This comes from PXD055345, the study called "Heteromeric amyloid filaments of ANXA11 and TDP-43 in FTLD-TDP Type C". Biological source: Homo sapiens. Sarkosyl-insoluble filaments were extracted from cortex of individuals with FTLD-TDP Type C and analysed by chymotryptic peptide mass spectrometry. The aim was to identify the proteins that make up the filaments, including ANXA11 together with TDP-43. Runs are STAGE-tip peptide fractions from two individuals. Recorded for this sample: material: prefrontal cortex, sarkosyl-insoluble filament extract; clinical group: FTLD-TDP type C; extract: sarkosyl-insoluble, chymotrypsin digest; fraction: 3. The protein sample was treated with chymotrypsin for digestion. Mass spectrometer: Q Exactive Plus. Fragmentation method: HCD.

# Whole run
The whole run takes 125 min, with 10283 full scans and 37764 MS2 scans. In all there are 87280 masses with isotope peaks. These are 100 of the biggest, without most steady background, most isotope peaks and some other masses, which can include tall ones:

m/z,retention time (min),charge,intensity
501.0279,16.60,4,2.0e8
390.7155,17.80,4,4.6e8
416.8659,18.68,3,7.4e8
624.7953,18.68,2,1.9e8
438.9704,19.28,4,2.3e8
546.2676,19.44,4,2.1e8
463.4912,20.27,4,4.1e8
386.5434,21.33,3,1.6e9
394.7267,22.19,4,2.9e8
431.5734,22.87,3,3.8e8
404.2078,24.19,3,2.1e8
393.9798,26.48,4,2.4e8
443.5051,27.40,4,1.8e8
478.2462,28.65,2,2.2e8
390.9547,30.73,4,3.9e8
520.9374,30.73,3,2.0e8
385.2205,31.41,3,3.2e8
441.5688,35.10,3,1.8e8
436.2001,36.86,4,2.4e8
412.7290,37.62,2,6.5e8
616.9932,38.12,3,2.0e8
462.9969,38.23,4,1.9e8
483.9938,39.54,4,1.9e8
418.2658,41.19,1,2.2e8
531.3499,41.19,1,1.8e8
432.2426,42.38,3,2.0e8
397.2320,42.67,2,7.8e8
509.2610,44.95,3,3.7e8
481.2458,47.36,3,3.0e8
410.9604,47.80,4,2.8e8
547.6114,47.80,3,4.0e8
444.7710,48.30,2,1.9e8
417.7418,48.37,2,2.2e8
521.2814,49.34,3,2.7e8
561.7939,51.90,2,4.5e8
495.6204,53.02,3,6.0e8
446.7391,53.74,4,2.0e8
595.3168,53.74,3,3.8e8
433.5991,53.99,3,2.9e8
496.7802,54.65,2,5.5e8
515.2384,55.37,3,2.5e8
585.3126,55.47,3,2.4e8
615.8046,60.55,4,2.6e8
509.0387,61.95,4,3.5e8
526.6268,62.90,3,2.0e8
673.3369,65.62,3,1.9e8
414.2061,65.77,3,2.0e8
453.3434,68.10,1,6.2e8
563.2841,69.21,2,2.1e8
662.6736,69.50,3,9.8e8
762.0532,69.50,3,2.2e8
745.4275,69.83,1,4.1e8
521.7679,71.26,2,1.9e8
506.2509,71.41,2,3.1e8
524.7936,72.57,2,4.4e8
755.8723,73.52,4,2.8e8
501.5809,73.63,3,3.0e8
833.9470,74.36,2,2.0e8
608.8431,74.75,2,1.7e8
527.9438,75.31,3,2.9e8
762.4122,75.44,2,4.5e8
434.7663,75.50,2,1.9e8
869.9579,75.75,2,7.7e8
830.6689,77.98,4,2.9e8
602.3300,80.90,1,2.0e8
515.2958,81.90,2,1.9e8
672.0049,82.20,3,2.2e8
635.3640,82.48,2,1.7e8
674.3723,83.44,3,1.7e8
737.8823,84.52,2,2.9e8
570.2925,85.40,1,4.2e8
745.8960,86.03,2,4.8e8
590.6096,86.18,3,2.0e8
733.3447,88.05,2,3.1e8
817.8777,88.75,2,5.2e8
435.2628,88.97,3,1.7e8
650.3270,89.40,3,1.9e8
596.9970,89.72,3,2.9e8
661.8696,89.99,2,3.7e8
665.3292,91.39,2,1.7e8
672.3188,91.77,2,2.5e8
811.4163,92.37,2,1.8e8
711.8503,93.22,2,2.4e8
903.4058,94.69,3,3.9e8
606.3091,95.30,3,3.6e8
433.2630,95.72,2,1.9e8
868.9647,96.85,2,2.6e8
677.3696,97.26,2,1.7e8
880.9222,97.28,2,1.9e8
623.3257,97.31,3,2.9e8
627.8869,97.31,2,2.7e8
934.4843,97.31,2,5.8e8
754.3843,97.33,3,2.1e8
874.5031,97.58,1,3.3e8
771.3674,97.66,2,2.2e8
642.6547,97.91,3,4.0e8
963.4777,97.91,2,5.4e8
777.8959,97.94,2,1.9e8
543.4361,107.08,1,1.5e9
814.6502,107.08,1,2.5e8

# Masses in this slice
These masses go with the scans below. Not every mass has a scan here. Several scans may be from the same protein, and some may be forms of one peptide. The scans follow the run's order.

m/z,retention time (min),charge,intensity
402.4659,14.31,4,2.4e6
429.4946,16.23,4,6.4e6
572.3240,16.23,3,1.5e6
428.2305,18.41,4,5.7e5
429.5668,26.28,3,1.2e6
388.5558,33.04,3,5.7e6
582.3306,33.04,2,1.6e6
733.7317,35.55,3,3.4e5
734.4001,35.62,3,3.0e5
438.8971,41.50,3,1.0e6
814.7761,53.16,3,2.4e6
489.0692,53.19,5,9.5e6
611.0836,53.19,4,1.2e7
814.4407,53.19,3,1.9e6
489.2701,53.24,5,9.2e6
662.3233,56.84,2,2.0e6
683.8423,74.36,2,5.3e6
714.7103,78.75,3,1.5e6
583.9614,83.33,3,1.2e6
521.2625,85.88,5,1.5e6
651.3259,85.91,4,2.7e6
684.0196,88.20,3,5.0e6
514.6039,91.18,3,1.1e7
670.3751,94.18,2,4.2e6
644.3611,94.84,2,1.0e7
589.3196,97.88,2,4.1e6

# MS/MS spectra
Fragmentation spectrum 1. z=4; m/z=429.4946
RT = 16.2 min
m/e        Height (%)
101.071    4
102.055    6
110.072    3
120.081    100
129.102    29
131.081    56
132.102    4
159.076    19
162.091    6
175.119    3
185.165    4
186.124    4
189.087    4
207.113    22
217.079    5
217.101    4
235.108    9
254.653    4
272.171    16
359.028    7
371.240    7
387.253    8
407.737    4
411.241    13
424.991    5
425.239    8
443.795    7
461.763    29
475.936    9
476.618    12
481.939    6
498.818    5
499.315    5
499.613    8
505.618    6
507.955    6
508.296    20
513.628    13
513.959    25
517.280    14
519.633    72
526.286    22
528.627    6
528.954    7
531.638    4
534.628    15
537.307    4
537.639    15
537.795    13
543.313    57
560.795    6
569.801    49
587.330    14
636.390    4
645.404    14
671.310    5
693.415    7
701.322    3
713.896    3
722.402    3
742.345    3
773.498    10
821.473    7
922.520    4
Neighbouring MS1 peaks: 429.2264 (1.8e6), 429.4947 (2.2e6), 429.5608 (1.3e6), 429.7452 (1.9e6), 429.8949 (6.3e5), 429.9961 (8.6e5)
Assignments:
| m/z | ion |
|---|---|
| 101.071 | imm(Q) |
| 102.055 | imm(E) |
| 131.081 | a2+ |
| 132.102 | y1+ |
| 159.076 | b2+ |
| 387.253 | y6++ |
| 407.737 | y13++++ |
| 424.991 | precursor-H2O++++ |
| 425.239 | precursor-NH3++++ |
| 443.795 | y7++ |
| 476.618 | y11+++ |
| 498.818 | y8-H2O++ |
| 499.315 | y8-NH3++ |
| 519.633 | y12+++ |
| 528.627 | b13+++ |
| 543.313 | y13+++ |
| 645.404 | y5+ |
| 701.322 | b6+ |
| 773.498 | y6+ |
Ranking:
1. SAERQEQIKQRTKL	almost certain, 99%
Source protein: Structural maintenance of chromosomes protein 3 (SMC3, Q9UQE7)

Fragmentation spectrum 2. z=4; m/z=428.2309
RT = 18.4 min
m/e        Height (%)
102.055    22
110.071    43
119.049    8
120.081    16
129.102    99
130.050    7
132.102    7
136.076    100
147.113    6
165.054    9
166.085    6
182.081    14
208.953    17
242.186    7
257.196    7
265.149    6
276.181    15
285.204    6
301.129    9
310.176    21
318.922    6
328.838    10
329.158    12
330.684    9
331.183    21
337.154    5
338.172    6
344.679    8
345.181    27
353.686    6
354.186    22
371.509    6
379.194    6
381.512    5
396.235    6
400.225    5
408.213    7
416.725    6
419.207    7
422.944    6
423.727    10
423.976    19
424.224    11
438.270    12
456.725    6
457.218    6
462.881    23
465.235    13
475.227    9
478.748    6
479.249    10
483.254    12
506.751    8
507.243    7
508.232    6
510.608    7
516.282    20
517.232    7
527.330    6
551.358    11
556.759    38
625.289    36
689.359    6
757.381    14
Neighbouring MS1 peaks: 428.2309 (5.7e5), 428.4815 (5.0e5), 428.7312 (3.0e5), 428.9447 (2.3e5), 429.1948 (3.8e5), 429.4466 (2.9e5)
Assignments:
| m/z | ion |
|---|---|
| 102.055 | imm(E) |
| 136.076 | imm(Y) |
| 182.081 | y1+ |
| 276.181 | y4++ |
| 285.204 | b2+ |
| 310.176 | y2+ |
| 408.213 | b6++ |
| 423.727 | precursor-H2O++++ |
| 423.976 | precursor-NH3++++ |
| 424.224 | precursor-NH3++++ M+1 |
| 438.270 | y3+ |
| 456.725 | b7-NH3++ |
| 465.235 | b7++ |
| 506.751 | b8-H2O++ |
| 507.243 | b8-NH3++ |
| 527.330 | b4+ |
| 551.358 | y4+ |
Ranking:
1. RKLEQC[+57.0215]NTELKKY	almost certain, 98%
Source protein: Structural maintenance of chromosomes protein 3 (SMC3, Q9UQE7)

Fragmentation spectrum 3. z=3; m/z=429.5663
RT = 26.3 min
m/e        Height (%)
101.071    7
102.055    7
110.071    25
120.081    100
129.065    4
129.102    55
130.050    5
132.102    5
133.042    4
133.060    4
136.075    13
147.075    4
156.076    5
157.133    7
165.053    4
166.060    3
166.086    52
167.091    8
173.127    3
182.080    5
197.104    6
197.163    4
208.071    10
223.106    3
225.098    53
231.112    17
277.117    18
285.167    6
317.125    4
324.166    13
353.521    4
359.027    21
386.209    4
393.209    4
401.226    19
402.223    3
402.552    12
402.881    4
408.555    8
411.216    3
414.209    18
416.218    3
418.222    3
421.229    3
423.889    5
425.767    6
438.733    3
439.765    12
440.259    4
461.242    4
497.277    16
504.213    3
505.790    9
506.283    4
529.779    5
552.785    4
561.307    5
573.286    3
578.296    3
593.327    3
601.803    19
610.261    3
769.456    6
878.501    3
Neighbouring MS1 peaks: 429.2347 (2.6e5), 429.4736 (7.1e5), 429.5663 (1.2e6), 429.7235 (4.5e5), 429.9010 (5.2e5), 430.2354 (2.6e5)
Assignments:
| m/z | ion |
|---|---|
| 101.071 | imm(Q) |
| 110.071 | imm(H) |
| 120.081 | imm(F) |
| 166.086 | y1+ |
| 167.091 | y1+ M+1 |
| 197.104 | a2+ |
| 225.098 | b2+ |
| 277.117 | y2-NH3+ |
| 324.166 | b3+ |
| 423.889 | precursor-NH3+++ |
| 439.765 | b8++ |
| 497.277 | b9++ |
| 561.307 | b10++ |
Ranking:
1. SHVNKKALDQF	almost certain, 99%
Source protein: Structural maintenance of chromosomes protein 3 (SMC3, Q9UQE7)

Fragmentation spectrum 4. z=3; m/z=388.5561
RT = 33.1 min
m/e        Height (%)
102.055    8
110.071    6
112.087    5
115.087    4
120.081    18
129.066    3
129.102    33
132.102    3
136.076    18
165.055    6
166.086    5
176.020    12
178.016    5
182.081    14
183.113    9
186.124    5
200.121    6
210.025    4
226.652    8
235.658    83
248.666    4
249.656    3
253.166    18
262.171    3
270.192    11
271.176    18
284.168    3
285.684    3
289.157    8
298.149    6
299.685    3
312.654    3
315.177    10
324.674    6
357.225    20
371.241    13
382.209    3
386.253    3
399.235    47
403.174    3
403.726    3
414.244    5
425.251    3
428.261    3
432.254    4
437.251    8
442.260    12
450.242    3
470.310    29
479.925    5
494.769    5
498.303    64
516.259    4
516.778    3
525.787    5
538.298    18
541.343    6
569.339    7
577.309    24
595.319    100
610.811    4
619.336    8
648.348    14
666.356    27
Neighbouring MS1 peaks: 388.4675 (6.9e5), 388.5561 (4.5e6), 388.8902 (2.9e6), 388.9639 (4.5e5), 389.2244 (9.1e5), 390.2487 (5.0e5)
Assignments:
| m/z | ion |
|---|---|
| 102.055 | imm(E) |
| 112.087 | imm(R-NH3) |
| 129.066 | internal AG |
| 136.076 | imm(Y) |
| 182.081 | y1+ |
| 200.121 | b3++ |
| 249.656 | b4++ |
| 253.166 | b2-NH3+ |
| 270.192 | b2+ |
| 289.157 | y5-H2O++ |
| 315.177 | internal GTR |
| 324.674 | y6-H2O++ |
| 357.225 | internal TRV |
| 371.241 | a3+ |
| 382.209 | b3-NH3+ |
| 399.235 | b3+ |
| 414.244 | internal GTRV |
| 437.251 | y3+ |
| 442.260 | b8++ |
| 470.310 | a4+ |
| 498.303 | b4+ |
| 516.778 | y9-H2O++ |
| 525.787 | y9++ |
| 538.298 | y4+ |
| 541.343 | a5+ |
| 569.339 | b5+ |
| 577.309 | y5-H2O+ |
| 595.319 | y5+ |
| 648.348 | y6-H2O+ |
| 666.356 | y6+ |
Ranking:
1. LREVAGTRVY	almost certain, 99%
Source protein: Structural maintenance of chromosomes protein 3 (SMC3, Q9UQE7)

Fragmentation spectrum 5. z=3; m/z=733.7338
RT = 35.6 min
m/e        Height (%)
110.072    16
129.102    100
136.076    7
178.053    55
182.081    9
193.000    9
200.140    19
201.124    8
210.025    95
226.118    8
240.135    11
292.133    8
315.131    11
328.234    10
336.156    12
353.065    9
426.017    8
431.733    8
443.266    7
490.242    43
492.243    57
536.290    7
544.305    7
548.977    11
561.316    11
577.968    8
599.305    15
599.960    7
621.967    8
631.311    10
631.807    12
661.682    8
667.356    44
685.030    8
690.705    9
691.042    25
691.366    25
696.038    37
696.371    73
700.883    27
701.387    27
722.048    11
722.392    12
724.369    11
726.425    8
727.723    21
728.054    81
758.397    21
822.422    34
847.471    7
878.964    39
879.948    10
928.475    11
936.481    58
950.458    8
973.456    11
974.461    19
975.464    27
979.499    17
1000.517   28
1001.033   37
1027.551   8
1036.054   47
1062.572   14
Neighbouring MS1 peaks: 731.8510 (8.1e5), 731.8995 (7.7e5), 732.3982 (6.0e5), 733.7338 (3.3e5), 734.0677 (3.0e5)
Assignments:
| m/z | ion |
|---|---|
| 200.140 | b2+ |
| 328.234 | b3+ |
| 443.266 | b4+ |
| 544.305 | y9++ |
| 667.356 | y17+++ |
| 700.883 | y12++ |
| 701.387 | y12++ M+1 |
| 727.723 | precursor-H2O+++ |
| 728.054 | precursor-NH3+++ |
| 758.397 | y13++ |
| 822.422 | y14++ |
| 878.964 | y15++ |
| 928.475 | b8+ |
| 936.481 | y16++ |
| 1000.517 | y17++ |
| 1027.551 | y18-NH3++ |
| 1036.054 | y18++ |
Ranking:
1. KAKDLQDELAGNSEQRKRL	almost certain, 99%
Source protein: Structural maintenance of chromosomes protein 3 (SMC3, Q9UQE7)

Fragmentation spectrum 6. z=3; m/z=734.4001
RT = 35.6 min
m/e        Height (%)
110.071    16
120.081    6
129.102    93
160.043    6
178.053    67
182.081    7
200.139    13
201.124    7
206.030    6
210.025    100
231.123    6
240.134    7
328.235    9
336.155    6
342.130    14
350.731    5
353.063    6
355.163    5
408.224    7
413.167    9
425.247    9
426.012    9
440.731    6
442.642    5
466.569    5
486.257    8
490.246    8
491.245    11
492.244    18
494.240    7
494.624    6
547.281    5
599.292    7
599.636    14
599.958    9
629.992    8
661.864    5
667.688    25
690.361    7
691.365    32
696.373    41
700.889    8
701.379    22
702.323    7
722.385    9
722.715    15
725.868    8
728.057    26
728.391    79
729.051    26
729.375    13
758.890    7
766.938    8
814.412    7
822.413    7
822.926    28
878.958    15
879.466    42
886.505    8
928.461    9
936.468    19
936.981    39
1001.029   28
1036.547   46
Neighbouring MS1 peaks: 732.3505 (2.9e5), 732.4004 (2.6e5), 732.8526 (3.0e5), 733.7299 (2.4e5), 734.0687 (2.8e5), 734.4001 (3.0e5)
Assignments:
| m/z | ion |
|---|---|
| 200.139 | b2+ |
| 328.235 | b3+ |
| 350.731 | y5++ |
| 425.247 | b4-H2O+ |
| 667.688 | y17+++ |
| 691.365 | y18+++ |
| 701.379 | y12++ |
| 728.057 | precursor-H2O+++ |
| 728.391 | precursor-NH3+++ |
| 758.890 | y13++ |
| 814.412 | y14-NH3++ |
| 822.926 | y14++ |
| 879.466 | y15++ |
| 936.981 | y16++ |
| 1001.029 | y17++ |
| 1036.547 | y18++ |
Ranking:
1. KAKDLQDELAGN[+0.9840]SEQRKRL via the M+1 peak	more likely than not, 70%
2. KAKDLQDELAGNSEQRKRL via the M+2 peak	less likely, 10%
3. KAKDLQDELAGNSEQ[+0.9840]RKRL via the M+1 peak	less likely, 10%
The 1 Da shift has two readings: isotope or deamidation.
Source protein: Structural maintenance of chromosomes protein 3 (SMC3, Q9UQE7)

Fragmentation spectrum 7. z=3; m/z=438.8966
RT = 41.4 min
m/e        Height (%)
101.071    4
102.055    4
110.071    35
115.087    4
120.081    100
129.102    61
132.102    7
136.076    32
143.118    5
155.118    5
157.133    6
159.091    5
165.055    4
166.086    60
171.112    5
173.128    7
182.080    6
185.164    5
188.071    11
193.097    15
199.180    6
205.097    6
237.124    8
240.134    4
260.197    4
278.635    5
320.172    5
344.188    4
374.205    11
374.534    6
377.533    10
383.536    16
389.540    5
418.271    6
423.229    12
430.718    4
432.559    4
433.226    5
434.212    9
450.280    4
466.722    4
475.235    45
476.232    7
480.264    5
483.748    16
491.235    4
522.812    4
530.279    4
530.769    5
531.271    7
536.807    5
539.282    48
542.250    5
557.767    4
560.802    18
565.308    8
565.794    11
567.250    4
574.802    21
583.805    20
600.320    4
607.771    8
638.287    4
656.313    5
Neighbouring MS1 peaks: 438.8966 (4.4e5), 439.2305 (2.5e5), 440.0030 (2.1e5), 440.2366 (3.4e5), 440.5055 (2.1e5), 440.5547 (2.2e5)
Assignments:
| m/z | ion |
|---|---|
| 120.081 | imm(F) |
| 136.076 | imm(Y) |
| 166.086 | y1+ |
| 237.124 | y2+ |
| 320.172 | b2+ |
| 344.188 | b5++ |
| 432.559 | precursor-H2O+++ |
| 434.212 | b3+ |
| 466.722 | b7-NH3++ |
| 475.235 | b7++ |
| 530.279 | b8-H2O++ |
| 530.769 | b8-NH3++ |
| 531.271 | b4+ |
| 539.282 | b8++ |
| 565.794 | b9-H2O++ |
| 574.802 | b9++ |
Ranking:
1. RYNPRFDKAF via the M+1 peak	almost certain, 99%
Source protein: Structural maintenance of chromosomes protein 3 (SMC3, Q9UQE7)

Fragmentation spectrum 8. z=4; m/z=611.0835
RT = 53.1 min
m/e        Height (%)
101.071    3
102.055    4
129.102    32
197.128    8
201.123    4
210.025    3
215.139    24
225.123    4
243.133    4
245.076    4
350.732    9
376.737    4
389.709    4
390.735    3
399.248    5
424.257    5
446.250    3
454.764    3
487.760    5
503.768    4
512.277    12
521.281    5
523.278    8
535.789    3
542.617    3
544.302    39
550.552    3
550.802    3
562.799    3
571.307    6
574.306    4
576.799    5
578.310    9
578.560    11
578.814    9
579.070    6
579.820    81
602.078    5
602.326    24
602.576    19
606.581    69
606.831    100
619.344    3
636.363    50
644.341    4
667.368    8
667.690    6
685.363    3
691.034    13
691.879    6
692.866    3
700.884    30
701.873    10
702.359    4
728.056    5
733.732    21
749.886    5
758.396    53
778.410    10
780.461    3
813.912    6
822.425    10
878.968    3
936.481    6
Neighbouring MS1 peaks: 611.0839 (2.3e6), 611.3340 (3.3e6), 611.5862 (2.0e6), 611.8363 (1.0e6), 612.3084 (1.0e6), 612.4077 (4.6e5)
Against scan 5, this peptide measures about 242.13 Da heavier. The peaks in common include that scan's y9++, y12++, y13++, y14++, y15++ and y16++.
Assignments:
| m/z | ion |
|---|---|
| 101.071 | imm(Q) |
| 102.055 | a1+ |
| 215.139 | a2+ |
| 225.123 | b2-H2O+ |
| 243.133 | b2+ |
| 245.076 | internal DE |
| 350.732 | y5++ |
| 390.735 | b7-H2O++ |
| 424.257 | b4-H2O+ |
| 454.764 | b8-H2O++ |
| 512.277 | b9-H2O++ |
| 521.281 | b9++ |
| 535.789 | y9-NH3++ |
| 544.302 | y9++ |
| 550.552 | y19++++ |
| 550.802 | y19++++ M+1 |
| 571.307 | y10-NH3++ |
| 576.799 | b10-H2O++ |
| 579.820 | y10++ |
| 606.581 | precursor-H2O++++ |
| 606.831 | precursor-NH3++++ |
| 636.363 | y11++ |
| 691.034 | y18+++ |
| 691.879 | y12-H2O++ |
| 700.884 | y12++ |
| 733.732 | y19+++ |
| 749.886 | y13-NH3++ |
| 758.396 | y13++ |
| 780.461 | b7-H2O+ |
| 813.912 | y14-NH3++ |
| 822.425 | y14++ |
| 878.968 | y15++ |
| 936.481 | y16++ |
Ranking:
1. ELKAKDLQDELAGNSEQRKRL	almost certain, 99%
Source protein: Structural maintenance of chromosomes protein 3 (SMC3, Q9UQE7)

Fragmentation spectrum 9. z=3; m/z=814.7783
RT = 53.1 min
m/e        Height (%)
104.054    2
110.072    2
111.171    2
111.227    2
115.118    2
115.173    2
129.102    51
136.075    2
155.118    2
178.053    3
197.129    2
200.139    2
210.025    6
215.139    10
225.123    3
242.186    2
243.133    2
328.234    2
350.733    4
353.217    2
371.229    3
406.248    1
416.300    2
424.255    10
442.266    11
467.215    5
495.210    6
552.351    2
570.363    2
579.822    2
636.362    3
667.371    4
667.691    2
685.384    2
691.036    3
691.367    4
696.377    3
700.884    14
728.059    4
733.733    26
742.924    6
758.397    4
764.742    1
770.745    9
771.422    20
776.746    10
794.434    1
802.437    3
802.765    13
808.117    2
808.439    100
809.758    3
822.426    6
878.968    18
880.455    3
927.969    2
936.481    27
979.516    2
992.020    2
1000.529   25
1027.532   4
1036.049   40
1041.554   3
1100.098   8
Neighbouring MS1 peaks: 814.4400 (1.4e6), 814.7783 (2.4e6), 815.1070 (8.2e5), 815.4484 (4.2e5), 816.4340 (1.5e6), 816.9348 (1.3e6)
Assignments:
| m/z | ion |
|---|---|
| 200.139 | y3-NH3++ |
| 215.139 | a2+ |
| 225.123 | b2-H2O+ |
| 242.186 | internal LK |
| 243.133 | b2+ |
| 328.234 | internal KAK |
| 350.733 | y5++ |
| 353.217 | b3-H2O+ |
| 371.229 | b3+ |
| 406.248 | y6-H2O++ |
| 416.300 | y3+ |
| 424.255 | b4-H2O+ |
| 442.266 | b4+ |
| 552.351 | b5-H2O+ |
| 570.363 | b5+ |
| 579.822 | y10++ |
| 636.362 | y11++ |
| 667.371 | b6-H2O+ |
| 685.384 | b6+ |
| 691.036 | y18+++ |
| 691.367 | y18+++ M+1 |
| 700.884 | y12++ |
| 733.733 | y19+++ |
| 758.397 | y13++ |
| 771.422 | y20+++ |
| 808.439 | precursor-H2O+++ |
| 822.426 | y14++ |
| 878.968 | y15++ |
| 927.969 | y16-NH3++ |
| 936.481 | y16++ |
| 992.020 | y17-NH3++ |
| 1000.529 | y17++ |
| 1027.532 | y18-NH3++ |
| 1036.049 | y18++ |
| 1041.554 | b9+ |
| 1100.098 | y19++ |
Ranking:
1. ELKAKDLQDELAGNSEQRKRL via the M+1 peak	almost certain, 99%
Source protein: Structural maintenance of chromosomes protein 3 (SMC3, Q9UQE7)

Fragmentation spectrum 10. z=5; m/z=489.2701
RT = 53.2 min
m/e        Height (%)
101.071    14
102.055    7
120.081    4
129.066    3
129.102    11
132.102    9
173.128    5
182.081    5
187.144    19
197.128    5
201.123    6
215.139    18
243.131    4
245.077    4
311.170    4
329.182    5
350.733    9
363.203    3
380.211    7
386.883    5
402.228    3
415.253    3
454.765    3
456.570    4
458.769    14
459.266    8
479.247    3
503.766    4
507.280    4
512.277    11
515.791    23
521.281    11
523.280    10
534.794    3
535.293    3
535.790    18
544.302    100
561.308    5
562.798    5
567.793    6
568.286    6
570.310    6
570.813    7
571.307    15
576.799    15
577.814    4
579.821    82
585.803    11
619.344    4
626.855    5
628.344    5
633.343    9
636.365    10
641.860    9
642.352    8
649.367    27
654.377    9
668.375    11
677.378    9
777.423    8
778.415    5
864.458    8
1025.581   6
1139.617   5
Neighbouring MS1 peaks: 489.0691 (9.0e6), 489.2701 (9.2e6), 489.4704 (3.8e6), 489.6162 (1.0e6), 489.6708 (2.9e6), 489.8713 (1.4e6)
Assignments:
| m/z | ion |
|---|---|
| 101.071 | imm(Q) |
| 102.055 | a1+ |
| 129.066 | internal AG |
| 132.102 | y1+ |
| 215.139 | a2+ |
| 243.131 | b2+ |
| 245.077 | internal DE |
| 350.733 | y5++ |
| 363.203 | y9+++ |
| 386.883 | y10+++ |
| 415.253 | y6++ |
| 454.765 | b8-H2O++ |
| 458.769 | y7++ |
| 507.280 | y8-NH3++ |
| 512.277 | b9-H2O++ |
| 515.791 | y8++ |
| 521.281 | b9++ |
| 535.293 | y9-H2O++ |
| 535.790 | y9-NH3++ |
| 544.302 | y9++ |
| 570.813 | y10-H2O++ |
| 571.307 | y10-NH3++ |
| 576.799 | b10-H2O++ |
| 579.821 | y10++ |
| 585.803 | b10++ |
| 633.343 | b11-H2O++ |
| 636.365 | y11++ |
Ranking:
1. ELKAKDLQDELAGNSEQRKRL via the M+1 peak	almost certain, 99%
Source protein: Structural maintenance of chromosomes protein 3 (SMC3, Q9UQE7)

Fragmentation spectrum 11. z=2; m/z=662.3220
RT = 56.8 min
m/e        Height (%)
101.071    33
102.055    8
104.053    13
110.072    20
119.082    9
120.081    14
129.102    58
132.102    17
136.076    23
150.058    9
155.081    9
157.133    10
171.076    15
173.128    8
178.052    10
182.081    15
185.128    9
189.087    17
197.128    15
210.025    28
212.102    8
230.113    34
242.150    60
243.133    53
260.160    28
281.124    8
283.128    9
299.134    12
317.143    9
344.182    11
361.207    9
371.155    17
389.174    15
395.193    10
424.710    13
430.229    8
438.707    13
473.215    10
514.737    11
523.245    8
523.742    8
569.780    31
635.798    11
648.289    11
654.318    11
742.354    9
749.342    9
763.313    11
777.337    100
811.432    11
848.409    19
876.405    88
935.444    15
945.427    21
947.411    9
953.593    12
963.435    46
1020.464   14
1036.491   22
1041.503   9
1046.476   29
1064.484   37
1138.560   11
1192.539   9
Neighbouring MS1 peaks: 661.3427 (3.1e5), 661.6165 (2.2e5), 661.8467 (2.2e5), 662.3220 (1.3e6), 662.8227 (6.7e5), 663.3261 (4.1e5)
Assignments:
| m/z | ion |
|---|---|
| 101.071 | imm(Q) |
| 102.055 | imm(E) |
| 104.053 | imm(M) |
| 132.102 | y1+ |
| 171.076 | internal ST-H2O |
| 189.087 | internal ST |
| 212.102 | internal TQ-H2O |
| 230.113 | internal TQ |
| 242.150 | y2-H2O+ |
| 243.133 | y2-NH3+ |
| 260.160 | y2+ |
| 299.134 | internal STQ-H2O |
| 317.143 | internal STQ |
| 344.182 | y3-NH3+ |
| 361.207 | y3+ |
| 389.174 | b6++ |
| 430.229 | y4-H2O+ |
| 438.707 | b7++ |
| 473.215 | b8-H2O++ |
| 523.742 | b9-H2O++ |
| 648.289 | b5+ |
| 749.342 | a6+ |
| 777.337 | b6+ |
| 848.409 | a7+ |
| 876.405 | b7+ |
| 935.444 | a8+ |
| 945.427 | b8-H2O+ |
| 963.435 | b8+ |
| 1036.491 | a9+ |
| 1046.476 | b9-H2O+ |
| 1064.484 | b9+ |
| 1192.539 | b10+ |
Ranking:
1. IC[+57.0215]RSMEVSTQL	almost certain, 99%
Source protein: Structural maintenance of chromosomes protein 3 (SMC3, Q9UQE7)

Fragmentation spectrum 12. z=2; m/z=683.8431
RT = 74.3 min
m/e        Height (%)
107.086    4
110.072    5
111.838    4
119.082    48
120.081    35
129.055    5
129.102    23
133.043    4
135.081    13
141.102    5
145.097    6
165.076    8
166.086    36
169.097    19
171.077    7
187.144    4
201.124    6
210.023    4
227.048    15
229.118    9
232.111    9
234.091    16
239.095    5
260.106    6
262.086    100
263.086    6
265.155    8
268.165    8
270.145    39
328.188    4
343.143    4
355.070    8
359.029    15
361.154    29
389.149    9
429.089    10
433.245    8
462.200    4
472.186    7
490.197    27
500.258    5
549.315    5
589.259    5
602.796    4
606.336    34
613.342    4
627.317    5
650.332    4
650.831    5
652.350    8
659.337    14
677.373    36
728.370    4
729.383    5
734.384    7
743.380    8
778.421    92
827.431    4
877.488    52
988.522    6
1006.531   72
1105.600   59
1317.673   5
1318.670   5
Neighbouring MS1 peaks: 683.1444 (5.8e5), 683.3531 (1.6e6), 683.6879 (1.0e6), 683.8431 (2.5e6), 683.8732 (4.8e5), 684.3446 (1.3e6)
Assignments:
| m/z | ion |
|---|---|
| 120.081 | imm(F) |
| 133.043 | imm(C(cam)) |
| 166.086 | y1+ |
| 201.124 | internal VT |
| 229.118 | internal VE |
| 232.111 | internal C[+57.0215]V-CO |
| 234.091 | a2+ |
| 260.106 | internal C[+57.0215]V |
| 262.086 | b2+ |
| 328.188 | internal VEV |
| 343.143 | b3-H2O+ |
| 361.154 | b3+ |
| 389.149 | internal C[+57.0215]VE |
| 462.200 | a4+ |
| 472.186 | b4-H2O+ |
| 490.197 | b4+ |
| 549.315 | y4+ |
| 589.259 | b5+ |
| 606.336 | y5+ |
| 677.373 | y6+ |
| 778.421 | y7+ |
| 877.488 | y8+ |
| 988.522 | y9-H2O+ |
| 1006.531 | y9+ |
| 1105.600 | y10+ |
Ranking:
1. TC[+57.0215]VEVTAGNRLF	almost certain, 99%
Source protein: Structural maintenance of chromosomes protein 3 (SMC3, Q9UQE7)

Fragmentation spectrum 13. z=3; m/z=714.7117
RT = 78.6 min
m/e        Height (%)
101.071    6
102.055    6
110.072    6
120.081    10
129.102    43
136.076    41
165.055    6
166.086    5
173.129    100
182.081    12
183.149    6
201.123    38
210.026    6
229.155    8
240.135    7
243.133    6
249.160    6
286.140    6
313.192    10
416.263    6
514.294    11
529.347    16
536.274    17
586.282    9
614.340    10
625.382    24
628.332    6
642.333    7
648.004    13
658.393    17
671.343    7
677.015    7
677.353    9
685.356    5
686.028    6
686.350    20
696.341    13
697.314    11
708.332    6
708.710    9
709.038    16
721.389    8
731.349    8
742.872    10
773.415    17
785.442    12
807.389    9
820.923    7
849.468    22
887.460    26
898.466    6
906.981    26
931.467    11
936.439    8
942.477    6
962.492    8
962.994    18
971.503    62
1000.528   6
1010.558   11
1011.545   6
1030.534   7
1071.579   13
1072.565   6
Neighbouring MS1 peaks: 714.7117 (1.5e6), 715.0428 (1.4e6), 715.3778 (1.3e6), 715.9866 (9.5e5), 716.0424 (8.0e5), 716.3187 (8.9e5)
Assignments:
| m/z | ion |
|---|---|
| 101.071 | imm(Q) |
| 102.055 | imm(E) |
| 173.129 | a2+ |
| 201.123 | b2+ |
| 243.133 | y2-NH3+ |
| 286.140 | internal VDA |
| 416.263 | y3+ |
| 529.347 | y4+ |
| 536.274 | b9++ |
| 628.332 | b11++ |
| 648.004 | y16+++ |
| 658.393 | y5+ |
| 685.356 | b12++ |
| 708.710 | precursor-H2O+++ |
| 709.038 | precursor-NH3+++ |
| 721.389 | y12++ |
| 742.872 | b13++ |
| 773.415 | y6+ |
| 785.442 | y13++ |
| 807.389 | b14++ |
| 849.468 | y14++ |
| 887.460 | y7+ |
| 898.466 | y15-NH3++ |
| 906.981 | y15++ |
| 962.492 | y16-H2O++ |
| 962.994 | y16-NH3++ |
| 971.503 | y16++ |
| 1071.579 | y9+ |
Ranking:
1. SLEDQKRVDALNDEIRQL	almost certain, 99%
Source protein: Structural maintenance of chromosomes protein 3 (SMC3, Q9UQE7)

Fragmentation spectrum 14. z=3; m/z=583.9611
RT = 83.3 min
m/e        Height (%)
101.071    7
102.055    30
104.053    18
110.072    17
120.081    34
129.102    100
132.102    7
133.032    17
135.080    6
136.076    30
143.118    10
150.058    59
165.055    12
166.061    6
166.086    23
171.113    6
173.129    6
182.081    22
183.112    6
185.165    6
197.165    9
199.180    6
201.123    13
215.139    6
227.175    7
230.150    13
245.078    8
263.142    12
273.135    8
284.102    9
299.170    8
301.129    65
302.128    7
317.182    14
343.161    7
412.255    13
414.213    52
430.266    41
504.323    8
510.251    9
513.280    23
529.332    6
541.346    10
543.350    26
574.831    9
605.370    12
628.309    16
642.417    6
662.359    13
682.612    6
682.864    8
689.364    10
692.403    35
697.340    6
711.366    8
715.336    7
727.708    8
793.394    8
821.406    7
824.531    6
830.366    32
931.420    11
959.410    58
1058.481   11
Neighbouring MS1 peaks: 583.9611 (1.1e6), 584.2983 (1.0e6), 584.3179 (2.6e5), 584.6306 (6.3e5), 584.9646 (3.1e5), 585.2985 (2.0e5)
Assignments:
| m/z | ion |
|---|---|
| 102.055 | imm(E) |
| 104.053 | imm(M) |
| 110.072 | imm(H) |
| 136.076 | imm(Y) |
| 150.058 | y1+ |
| 199.180 | internal IL-CO |
| 227.175 | internal IL |
| 230.150 | internal TK |
| 245.078 | internal DE |
| 263.142 | y2+ |
| 273.135 | a2+ |
| 299.170 | internal STK-H2O |
| 301.129 | b2+ |
| 317.182 | internal STK |
| 414.213 | b3+ |
| 430.266 | internal STKI |
| 504.323 | y4+ |
| 513.280 | b4+ |
| 605.370 | y5+ |
| 628.309 | b5+ |
| 692.403 | y6+ |
| 715.336 | b6+ |
| 830.366 | b7+ |
| 931.420 | a8+ |
| 959.410 | b8+ |
| 1058.481 | b9+ |
Ranking:
1. YHIVDSDEVSTKILM	almost certain, 99%
Source protein: Structural maintenance of chromosomes protein 3 (SMC3, Q9UQE7)

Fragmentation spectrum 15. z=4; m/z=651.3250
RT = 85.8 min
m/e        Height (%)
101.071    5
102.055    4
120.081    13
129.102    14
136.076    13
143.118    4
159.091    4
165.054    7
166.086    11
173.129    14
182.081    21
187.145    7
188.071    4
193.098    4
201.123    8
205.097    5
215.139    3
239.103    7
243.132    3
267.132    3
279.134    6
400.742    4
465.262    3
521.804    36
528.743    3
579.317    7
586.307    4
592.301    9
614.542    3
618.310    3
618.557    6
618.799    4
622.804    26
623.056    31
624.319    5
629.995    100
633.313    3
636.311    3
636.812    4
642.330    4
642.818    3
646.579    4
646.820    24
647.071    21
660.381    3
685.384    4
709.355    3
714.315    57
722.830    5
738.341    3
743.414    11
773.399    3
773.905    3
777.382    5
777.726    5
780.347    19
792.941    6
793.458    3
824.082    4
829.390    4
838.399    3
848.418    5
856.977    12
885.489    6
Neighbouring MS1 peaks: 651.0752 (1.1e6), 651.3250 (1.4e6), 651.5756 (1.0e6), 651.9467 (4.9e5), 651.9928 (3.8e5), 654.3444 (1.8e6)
Assignments:
| m/z | ion |
|---|---|
| 101.071 | imm(Q) |
| 102.055 | imm(E) |
| 243.132 | y2-H2O+ |
| 400.742 | y6++ |
| 465.262 | y7++ |
| 521.804 | y8++ |
| 528.743 | b9++ |
| 579.317 | y9++ |
| 629.995 | y15+++ |
| 646.579 | precursor-H2O++++ |
| 646.820 | precursor-NH3++++ |
| 647.071 | precursor-NH3++++ M+1 |
| 709.355 | y11++ |
| 714.315 | b6+ |
| 722.830 | b12++ |
| 773.399 | y12++ |
| 773.905 | y12++ M+1 |
| 777.382 | y19+++ |
| 780.347 | b13++ |
Ranking:
1. RDAQQDARDKMEDIERQVREL via the M+1 peak	highly likely, 90%
Source protein: Structural maintenance of chromosomes protein 3 (SMC3, Q9UQE7)

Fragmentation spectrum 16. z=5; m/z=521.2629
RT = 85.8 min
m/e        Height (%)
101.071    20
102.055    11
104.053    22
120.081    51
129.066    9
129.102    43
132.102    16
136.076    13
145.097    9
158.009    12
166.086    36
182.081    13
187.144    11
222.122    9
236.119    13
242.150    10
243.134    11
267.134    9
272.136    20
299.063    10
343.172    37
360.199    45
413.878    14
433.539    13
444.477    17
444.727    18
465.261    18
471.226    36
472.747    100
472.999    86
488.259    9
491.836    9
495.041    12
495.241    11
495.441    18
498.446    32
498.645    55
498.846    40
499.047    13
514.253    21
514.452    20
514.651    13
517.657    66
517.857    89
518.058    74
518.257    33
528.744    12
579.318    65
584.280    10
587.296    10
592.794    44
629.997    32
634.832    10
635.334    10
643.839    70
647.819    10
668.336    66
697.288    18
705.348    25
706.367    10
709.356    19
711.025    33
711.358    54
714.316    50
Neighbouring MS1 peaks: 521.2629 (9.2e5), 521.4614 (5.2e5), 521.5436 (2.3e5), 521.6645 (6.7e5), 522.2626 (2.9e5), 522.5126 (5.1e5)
Assignments:
| m/z | ion |
|---|---|
| 101.071 | imm(Q) |
| 102.055 | imm(E) |
| 104.053 | imm(M) |
| 132.102 | y1+ |
| 236.119 | b4++ |
| 243.134 | y2-H2O+ |
| 272.136 | b2+ |
| 343.172 | b3+ |
| 465.261 | y7++ |
| 471.226 | b4+ |
| 517.657 | precursor-NH3^5 |
| 517.857 | precursor-NH3^5 M+1 |
| 518.058 | precursor-NH3^5 M+2 |
| 518.257 | precursor-NH3^5 M+3 |
| 528.744 | b9++ |
| 579.318 | y9++ |
| 584.280 | b10-NH3++ |
| 592.794 | b10++ |
| 629.997 | y15+++ |
| 634.832 | y10-H2O++ |
| 635.334 | y10-H2O++ M+1 |
| 643.839 | y10++ |
| 668.336 | y16+++ |
| 697.288 | b6-NH3+ |
| 709.356 | y11++ |
| 711.025 | y17+++ |
| 711.358 | y17+++ M+1 |
| 714.316 | b6+ |
Ranking:
1. RDAQQDARDKMEDIERQVREL via the M+1 peak	almost certain, 99%
Source protein: Structural maintenance of chromosomes protein 3 (SMC3, Q9UQE7)

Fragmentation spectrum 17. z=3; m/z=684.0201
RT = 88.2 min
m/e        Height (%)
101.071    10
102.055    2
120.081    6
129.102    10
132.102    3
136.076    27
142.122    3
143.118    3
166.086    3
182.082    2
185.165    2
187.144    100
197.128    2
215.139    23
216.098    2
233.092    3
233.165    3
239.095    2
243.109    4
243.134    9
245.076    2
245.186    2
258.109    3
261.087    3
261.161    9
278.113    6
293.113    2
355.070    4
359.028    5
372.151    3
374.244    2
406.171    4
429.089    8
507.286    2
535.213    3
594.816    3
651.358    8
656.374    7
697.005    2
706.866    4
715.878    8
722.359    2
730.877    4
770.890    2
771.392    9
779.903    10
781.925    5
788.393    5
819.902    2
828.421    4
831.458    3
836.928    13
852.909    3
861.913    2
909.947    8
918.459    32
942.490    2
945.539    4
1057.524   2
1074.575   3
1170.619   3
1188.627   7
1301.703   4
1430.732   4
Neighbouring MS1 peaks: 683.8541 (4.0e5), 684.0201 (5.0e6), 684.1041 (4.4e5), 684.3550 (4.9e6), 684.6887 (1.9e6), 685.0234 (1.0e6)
Assignments:
| m/z | ion |
|---|---|
| 101.071 | imm(Q) |
| 102.055 | imm(E) |
| 132.102 | y1+ |
| 136.076 | imm(Y) |
| 187.144 | a2+ |
| 197.128 | b2-H2O+ |
| 215.139 | b2+ |
| 243.109 | internal NQ |
| 243.134 | y2-H2O+ |
| 245.076 | internal DE |
| 258.109 | internal QE |
| 278.113 | internal YN |
| 372.151 | internal NQE |
| 406.171 | internal YNQ |
| 535.213 | internal YNQE |
| 594.816 | y10++ |
| 651.358 | y11++ |
| 706.866 | y12-H2O++ |
| 715.878 | y12++ |
| 771.392 | y13-NH3++ |
| 779.903 | y13++ |
| 828.421 | y14-NH3++ |
| 836.928 | y14++ |
| 909.947 | y15-NH3++ |
| 918.459 | y15++ |
| 945.539 | y8+ |
| 1074.575 | y9+ |
| 1170.619 | y10-H2O+ |
| 1188.627 | y10+ |
| 1301.703 | y11+ |
| 1430.732 | y12+ |
Ranking:
1. TIYNQELNETRAKLDEL	almost certain, 99%
Source protein: Structural maintenance of chromosomes protein 3 (SMC3, Q9UQE7)

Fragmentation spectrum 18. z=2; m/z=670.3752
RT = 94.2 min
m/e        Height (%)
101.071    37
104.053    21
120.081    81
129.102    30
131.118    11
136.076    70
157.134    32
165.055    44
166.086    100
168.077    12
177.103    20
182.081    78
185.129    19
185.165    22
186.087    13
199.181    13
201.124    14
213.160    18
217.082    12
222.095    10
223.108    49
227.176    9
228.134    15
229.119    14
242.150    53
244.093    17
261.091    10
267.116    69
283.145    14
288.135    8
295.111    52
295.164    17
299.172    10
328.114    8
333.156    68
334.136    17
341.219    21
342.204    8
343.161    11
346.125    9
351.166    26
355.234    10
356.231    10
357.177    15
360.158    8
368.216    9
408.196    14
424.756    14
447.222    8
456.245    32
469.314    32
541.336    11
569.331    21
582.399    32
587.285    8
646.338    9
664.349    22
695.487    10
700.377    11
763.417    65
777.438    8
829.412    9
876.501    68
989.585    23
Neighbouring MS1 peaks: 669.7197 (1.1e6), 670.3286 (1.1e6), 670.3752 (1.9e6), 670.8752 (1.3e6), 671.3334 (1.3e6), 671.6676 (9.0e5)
Assignments:
| m/z | ion |
|---|---|
| 101.071 | imm(Q) |
| 104.053 | imm(M) |
| 120.081 | imm(F) |
| 136.076 | imm(Y) |
| 166.086 | y1+ |
| 185.165 | internal VI-CO |
| 186.087 | internal QG |
| 199.181 | internal II-CO |
| 213.160 | internal VI |
| 223.108 | y2+ |
| 227.176 | internal II |
| 228.134 | internal QV |
| 242.150 | internal IQ |
| 267.116 | a2+ |
| 295.111 | b2+ |
| 299.172 | internal IQG |
| 333.156 | y3-H2O+ |
| 334.136 | y3-NH3+ |
| 341.219 | internal QVI |
| 351.166 | y3+ |
| 355.234 | internal IIQ |
| 356.231 | internal KQV |
| 408.196 | b3+ |
| 447.222 | y4-NH3+ |
| 469.314 | internal IKQV |
| 646.338 | b5-H2O+ |
| 664.349 | b5+ |
| 763.417 | b6+ |
| 876.501 | b7+ |
| 989.585 | b8+ |
Ranking:
1. MYIKQVIIQGF	almost certain, 99%
Source protein: Structural maintenance of chromosomes protein 3 (SMC3, Q9UQE7)

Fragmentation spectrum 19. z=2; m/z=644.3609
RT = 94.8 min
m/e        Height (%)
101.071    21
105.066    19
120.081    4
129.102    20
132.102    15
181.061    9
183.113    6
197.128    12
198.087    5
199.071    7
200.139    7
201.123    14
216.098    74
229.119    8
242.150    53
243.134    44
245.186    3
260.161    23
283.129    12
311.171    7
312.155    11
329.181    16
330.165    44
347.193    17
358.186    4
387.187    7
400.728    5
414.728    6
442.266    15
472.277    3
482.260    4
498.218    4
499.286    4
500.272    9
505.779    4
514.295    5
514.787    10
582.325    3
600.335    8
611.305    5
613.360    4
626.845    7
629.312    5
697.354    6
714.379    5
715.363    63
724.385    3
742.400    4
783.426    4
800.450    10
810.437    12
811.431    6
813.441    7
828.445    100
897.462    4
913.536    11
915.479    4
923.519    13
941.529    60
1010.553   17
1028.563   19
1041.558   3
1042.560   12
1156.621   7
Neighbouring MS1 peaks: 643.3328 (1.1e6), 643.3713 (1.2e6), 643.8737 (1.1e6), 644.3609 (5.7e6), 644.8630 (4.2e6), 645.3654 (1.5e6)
Assignments:
| m/z | ion |
|---|---|
| 101.071 | imm(Q) |
| 132.102 | y1+ |
| 183.113 | b2-NH3+ |
| 198.087 | internal SQ-H2O |
| 200.139 | b2+ |
| 201.123 | internal LS |
| 216.098 | internal SQ |
| 229.119 | internal DL |
| 242.150 | y2-H2O+ |
| 243.134 | y2-NH3+ |
| 260.161 | y2+ |
| 311.171 | b3-H2O+ |
| 312.155 | b3-NH3+ |
| 329.181 | b3+ |
| 330.165 | y3-NH3+ |
| 347.193 | y3+ |
| 358.186 | b7++ |
| 387.187 | internal LGTD |
| 414.728 | b8++ |
| 442.266 | b4+ |
| 482.260 | b5-NH3+ |
| 499.286 | b5+ |
| 505.779 | b10-H2O++ |
| 514.787 | b10++ |
| 582.325 | b6-H2O+ |
| 600.335 | b6+ |
| 697.354 | b7-H2O+ |
| 715.363 | b7+ |
| 800.450 | a8+ |
| 810.437 | b8-H2O+ |
| 828.445 | b8+ |
| 913.536 | a9+ |
| 923.519 | b9-H2O+ |
| 941.529 | b9+ |
| 1010.553 | b10-H2O+ |
| 1028.563 | b10+ |
| 1156.621 | b11+ |
Ranking:
1. KAELGTDLLSQL	almost certain, 99%
Source protein: Structural maintenance of chromosomes protein 3 (SMC3, Q9UQE7)

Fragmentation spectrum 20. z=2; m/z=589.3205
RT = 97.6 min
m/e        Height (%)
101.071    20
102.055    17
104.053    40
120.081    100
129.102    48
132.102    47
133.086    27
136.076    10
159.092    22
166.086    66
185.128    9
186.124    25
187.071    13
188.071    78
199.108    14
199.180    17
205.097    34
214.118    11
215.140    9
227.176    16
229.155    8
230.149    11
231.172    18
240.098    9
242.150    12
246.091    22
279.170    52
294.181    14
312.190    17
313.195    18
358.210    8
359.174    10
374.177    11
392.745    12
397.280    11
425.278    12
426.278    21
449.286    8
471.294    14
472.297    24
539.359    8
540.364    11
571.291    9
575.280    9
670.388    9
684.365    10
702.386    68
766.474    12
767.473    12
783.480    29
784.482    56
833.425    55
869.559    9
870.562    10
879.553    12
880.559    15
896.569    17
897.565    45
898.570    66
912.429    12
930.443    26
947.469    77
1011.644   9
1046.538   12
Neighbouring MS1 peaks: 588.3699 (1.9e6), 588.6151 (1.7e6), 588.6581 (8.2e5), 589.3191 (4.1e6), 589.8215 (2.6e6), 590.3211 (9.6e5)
Assignments:
| m/z | ion |
|---|---|
| 102.055 | imm(E) |
| 104.053 | imm(M) |
| 132.102 | y1+ |
| 199.108 | b2-NH3+ |
| 231.172 | y2+ |
| 312.190 | b3-NH3+ |
| 359.174 | internal LMN |
| 374.177 | internal IME |
| 571.291 | b5-H2O+ |
| 702.386 | b6+ |
| 833.425 | b7+ |
| 930.443 | b8-NH3+ |
| 947.469 | b8+ |
| 1046.538 | b9+ |
Ranking:
1. KSIMELMNVL	highly likely, 90%
Source protein: Structural maintenance of chromosomes protein 3 (SMC3, Q9UQE7)

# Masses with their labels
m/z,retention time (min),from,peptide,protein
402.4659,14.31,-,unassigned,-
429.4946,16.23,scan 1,SAERQEQIKQRTKL,SMC3
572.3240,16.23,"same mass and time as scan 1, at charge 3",SAERQEQIKQRTKL,SMC3
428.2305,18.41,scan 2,RKLEQC[+57.0215]NTELKKY,SMC3
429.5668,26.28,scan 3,SHVNKKALDQF,SMC3
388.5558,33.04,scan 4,LREVAGTRVY,SMC3
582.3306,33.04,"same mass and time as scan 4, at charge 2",LREVAGTRVY,SMC3
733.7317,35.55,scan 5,KAKDLQDELAGNSEQRKRL,SMC3
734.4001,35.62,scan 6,KAKDLQDELAGN[+0.9840]SEQRKRL via the M+1 peak (uncertain),SMC3
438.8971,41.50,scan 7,RYNPRFDKAF via the M+1 peak,SMC3
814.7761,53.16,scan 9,ELKAKDLQDELAGNSEQRKRL via the M+1 peak,SMC3
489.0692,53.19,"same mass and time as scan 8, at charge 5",ELKAKDLQDELAGNSEQRKRL,SMC3
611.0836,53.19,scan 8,ELKAKDLQDELAGNSEQRKRL,SMC3
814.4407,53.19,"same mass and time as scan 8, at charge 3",ELKAKDLQDELAGNSEQRKRL,SMC3
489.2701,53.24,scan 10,ELKAKDLQDELAGNSEQRKRL via the M+1 peak,SMC3
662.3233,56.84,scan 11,IC[+57.0215]RSMEVSTQL,SMC3
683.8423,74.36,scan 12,TC[+57.0215]VEVTAGNRLF,SMC3
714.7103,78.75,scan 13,SLEDQKRVDALNDEIRQL,SMC3
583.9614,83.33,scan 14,YHIVDSDEVSTKILM,SMC3
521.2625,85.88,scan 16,RDAQQDARDKMEDIERQVREL via the M+1 peak,SMC3
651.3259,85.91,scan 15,RDAQQDARDKMEDIERQVREL via the M+1 peak,SMC3
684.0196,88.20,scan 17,TIYNQELNETRAKLDEL,SMC3
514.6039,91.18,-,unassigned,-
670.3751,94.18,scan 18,MYIKQVIIQGF,SMC3
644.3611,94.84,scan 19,KAELGTDLLSQL,SMC3
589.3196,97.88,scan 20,KSIMELMNVL,SMC3

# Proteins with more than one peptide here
- Scans 1, 2, 3, 4, 5, 6, 7, 8, 9, 10, 11, 12, 13, 14, 15, 16, 17, 18, 19 and 20: 16 peptides of Structural maintenance of chromosomes protein 3 (SMC3, Q9UQE7). These scans cover residues 1-11, 159-168, 226-242, 257-277, 292-326, 548-574, 614-623, 632-642, 778-807, 967-990 and 1012-1021 of its 1217 residues.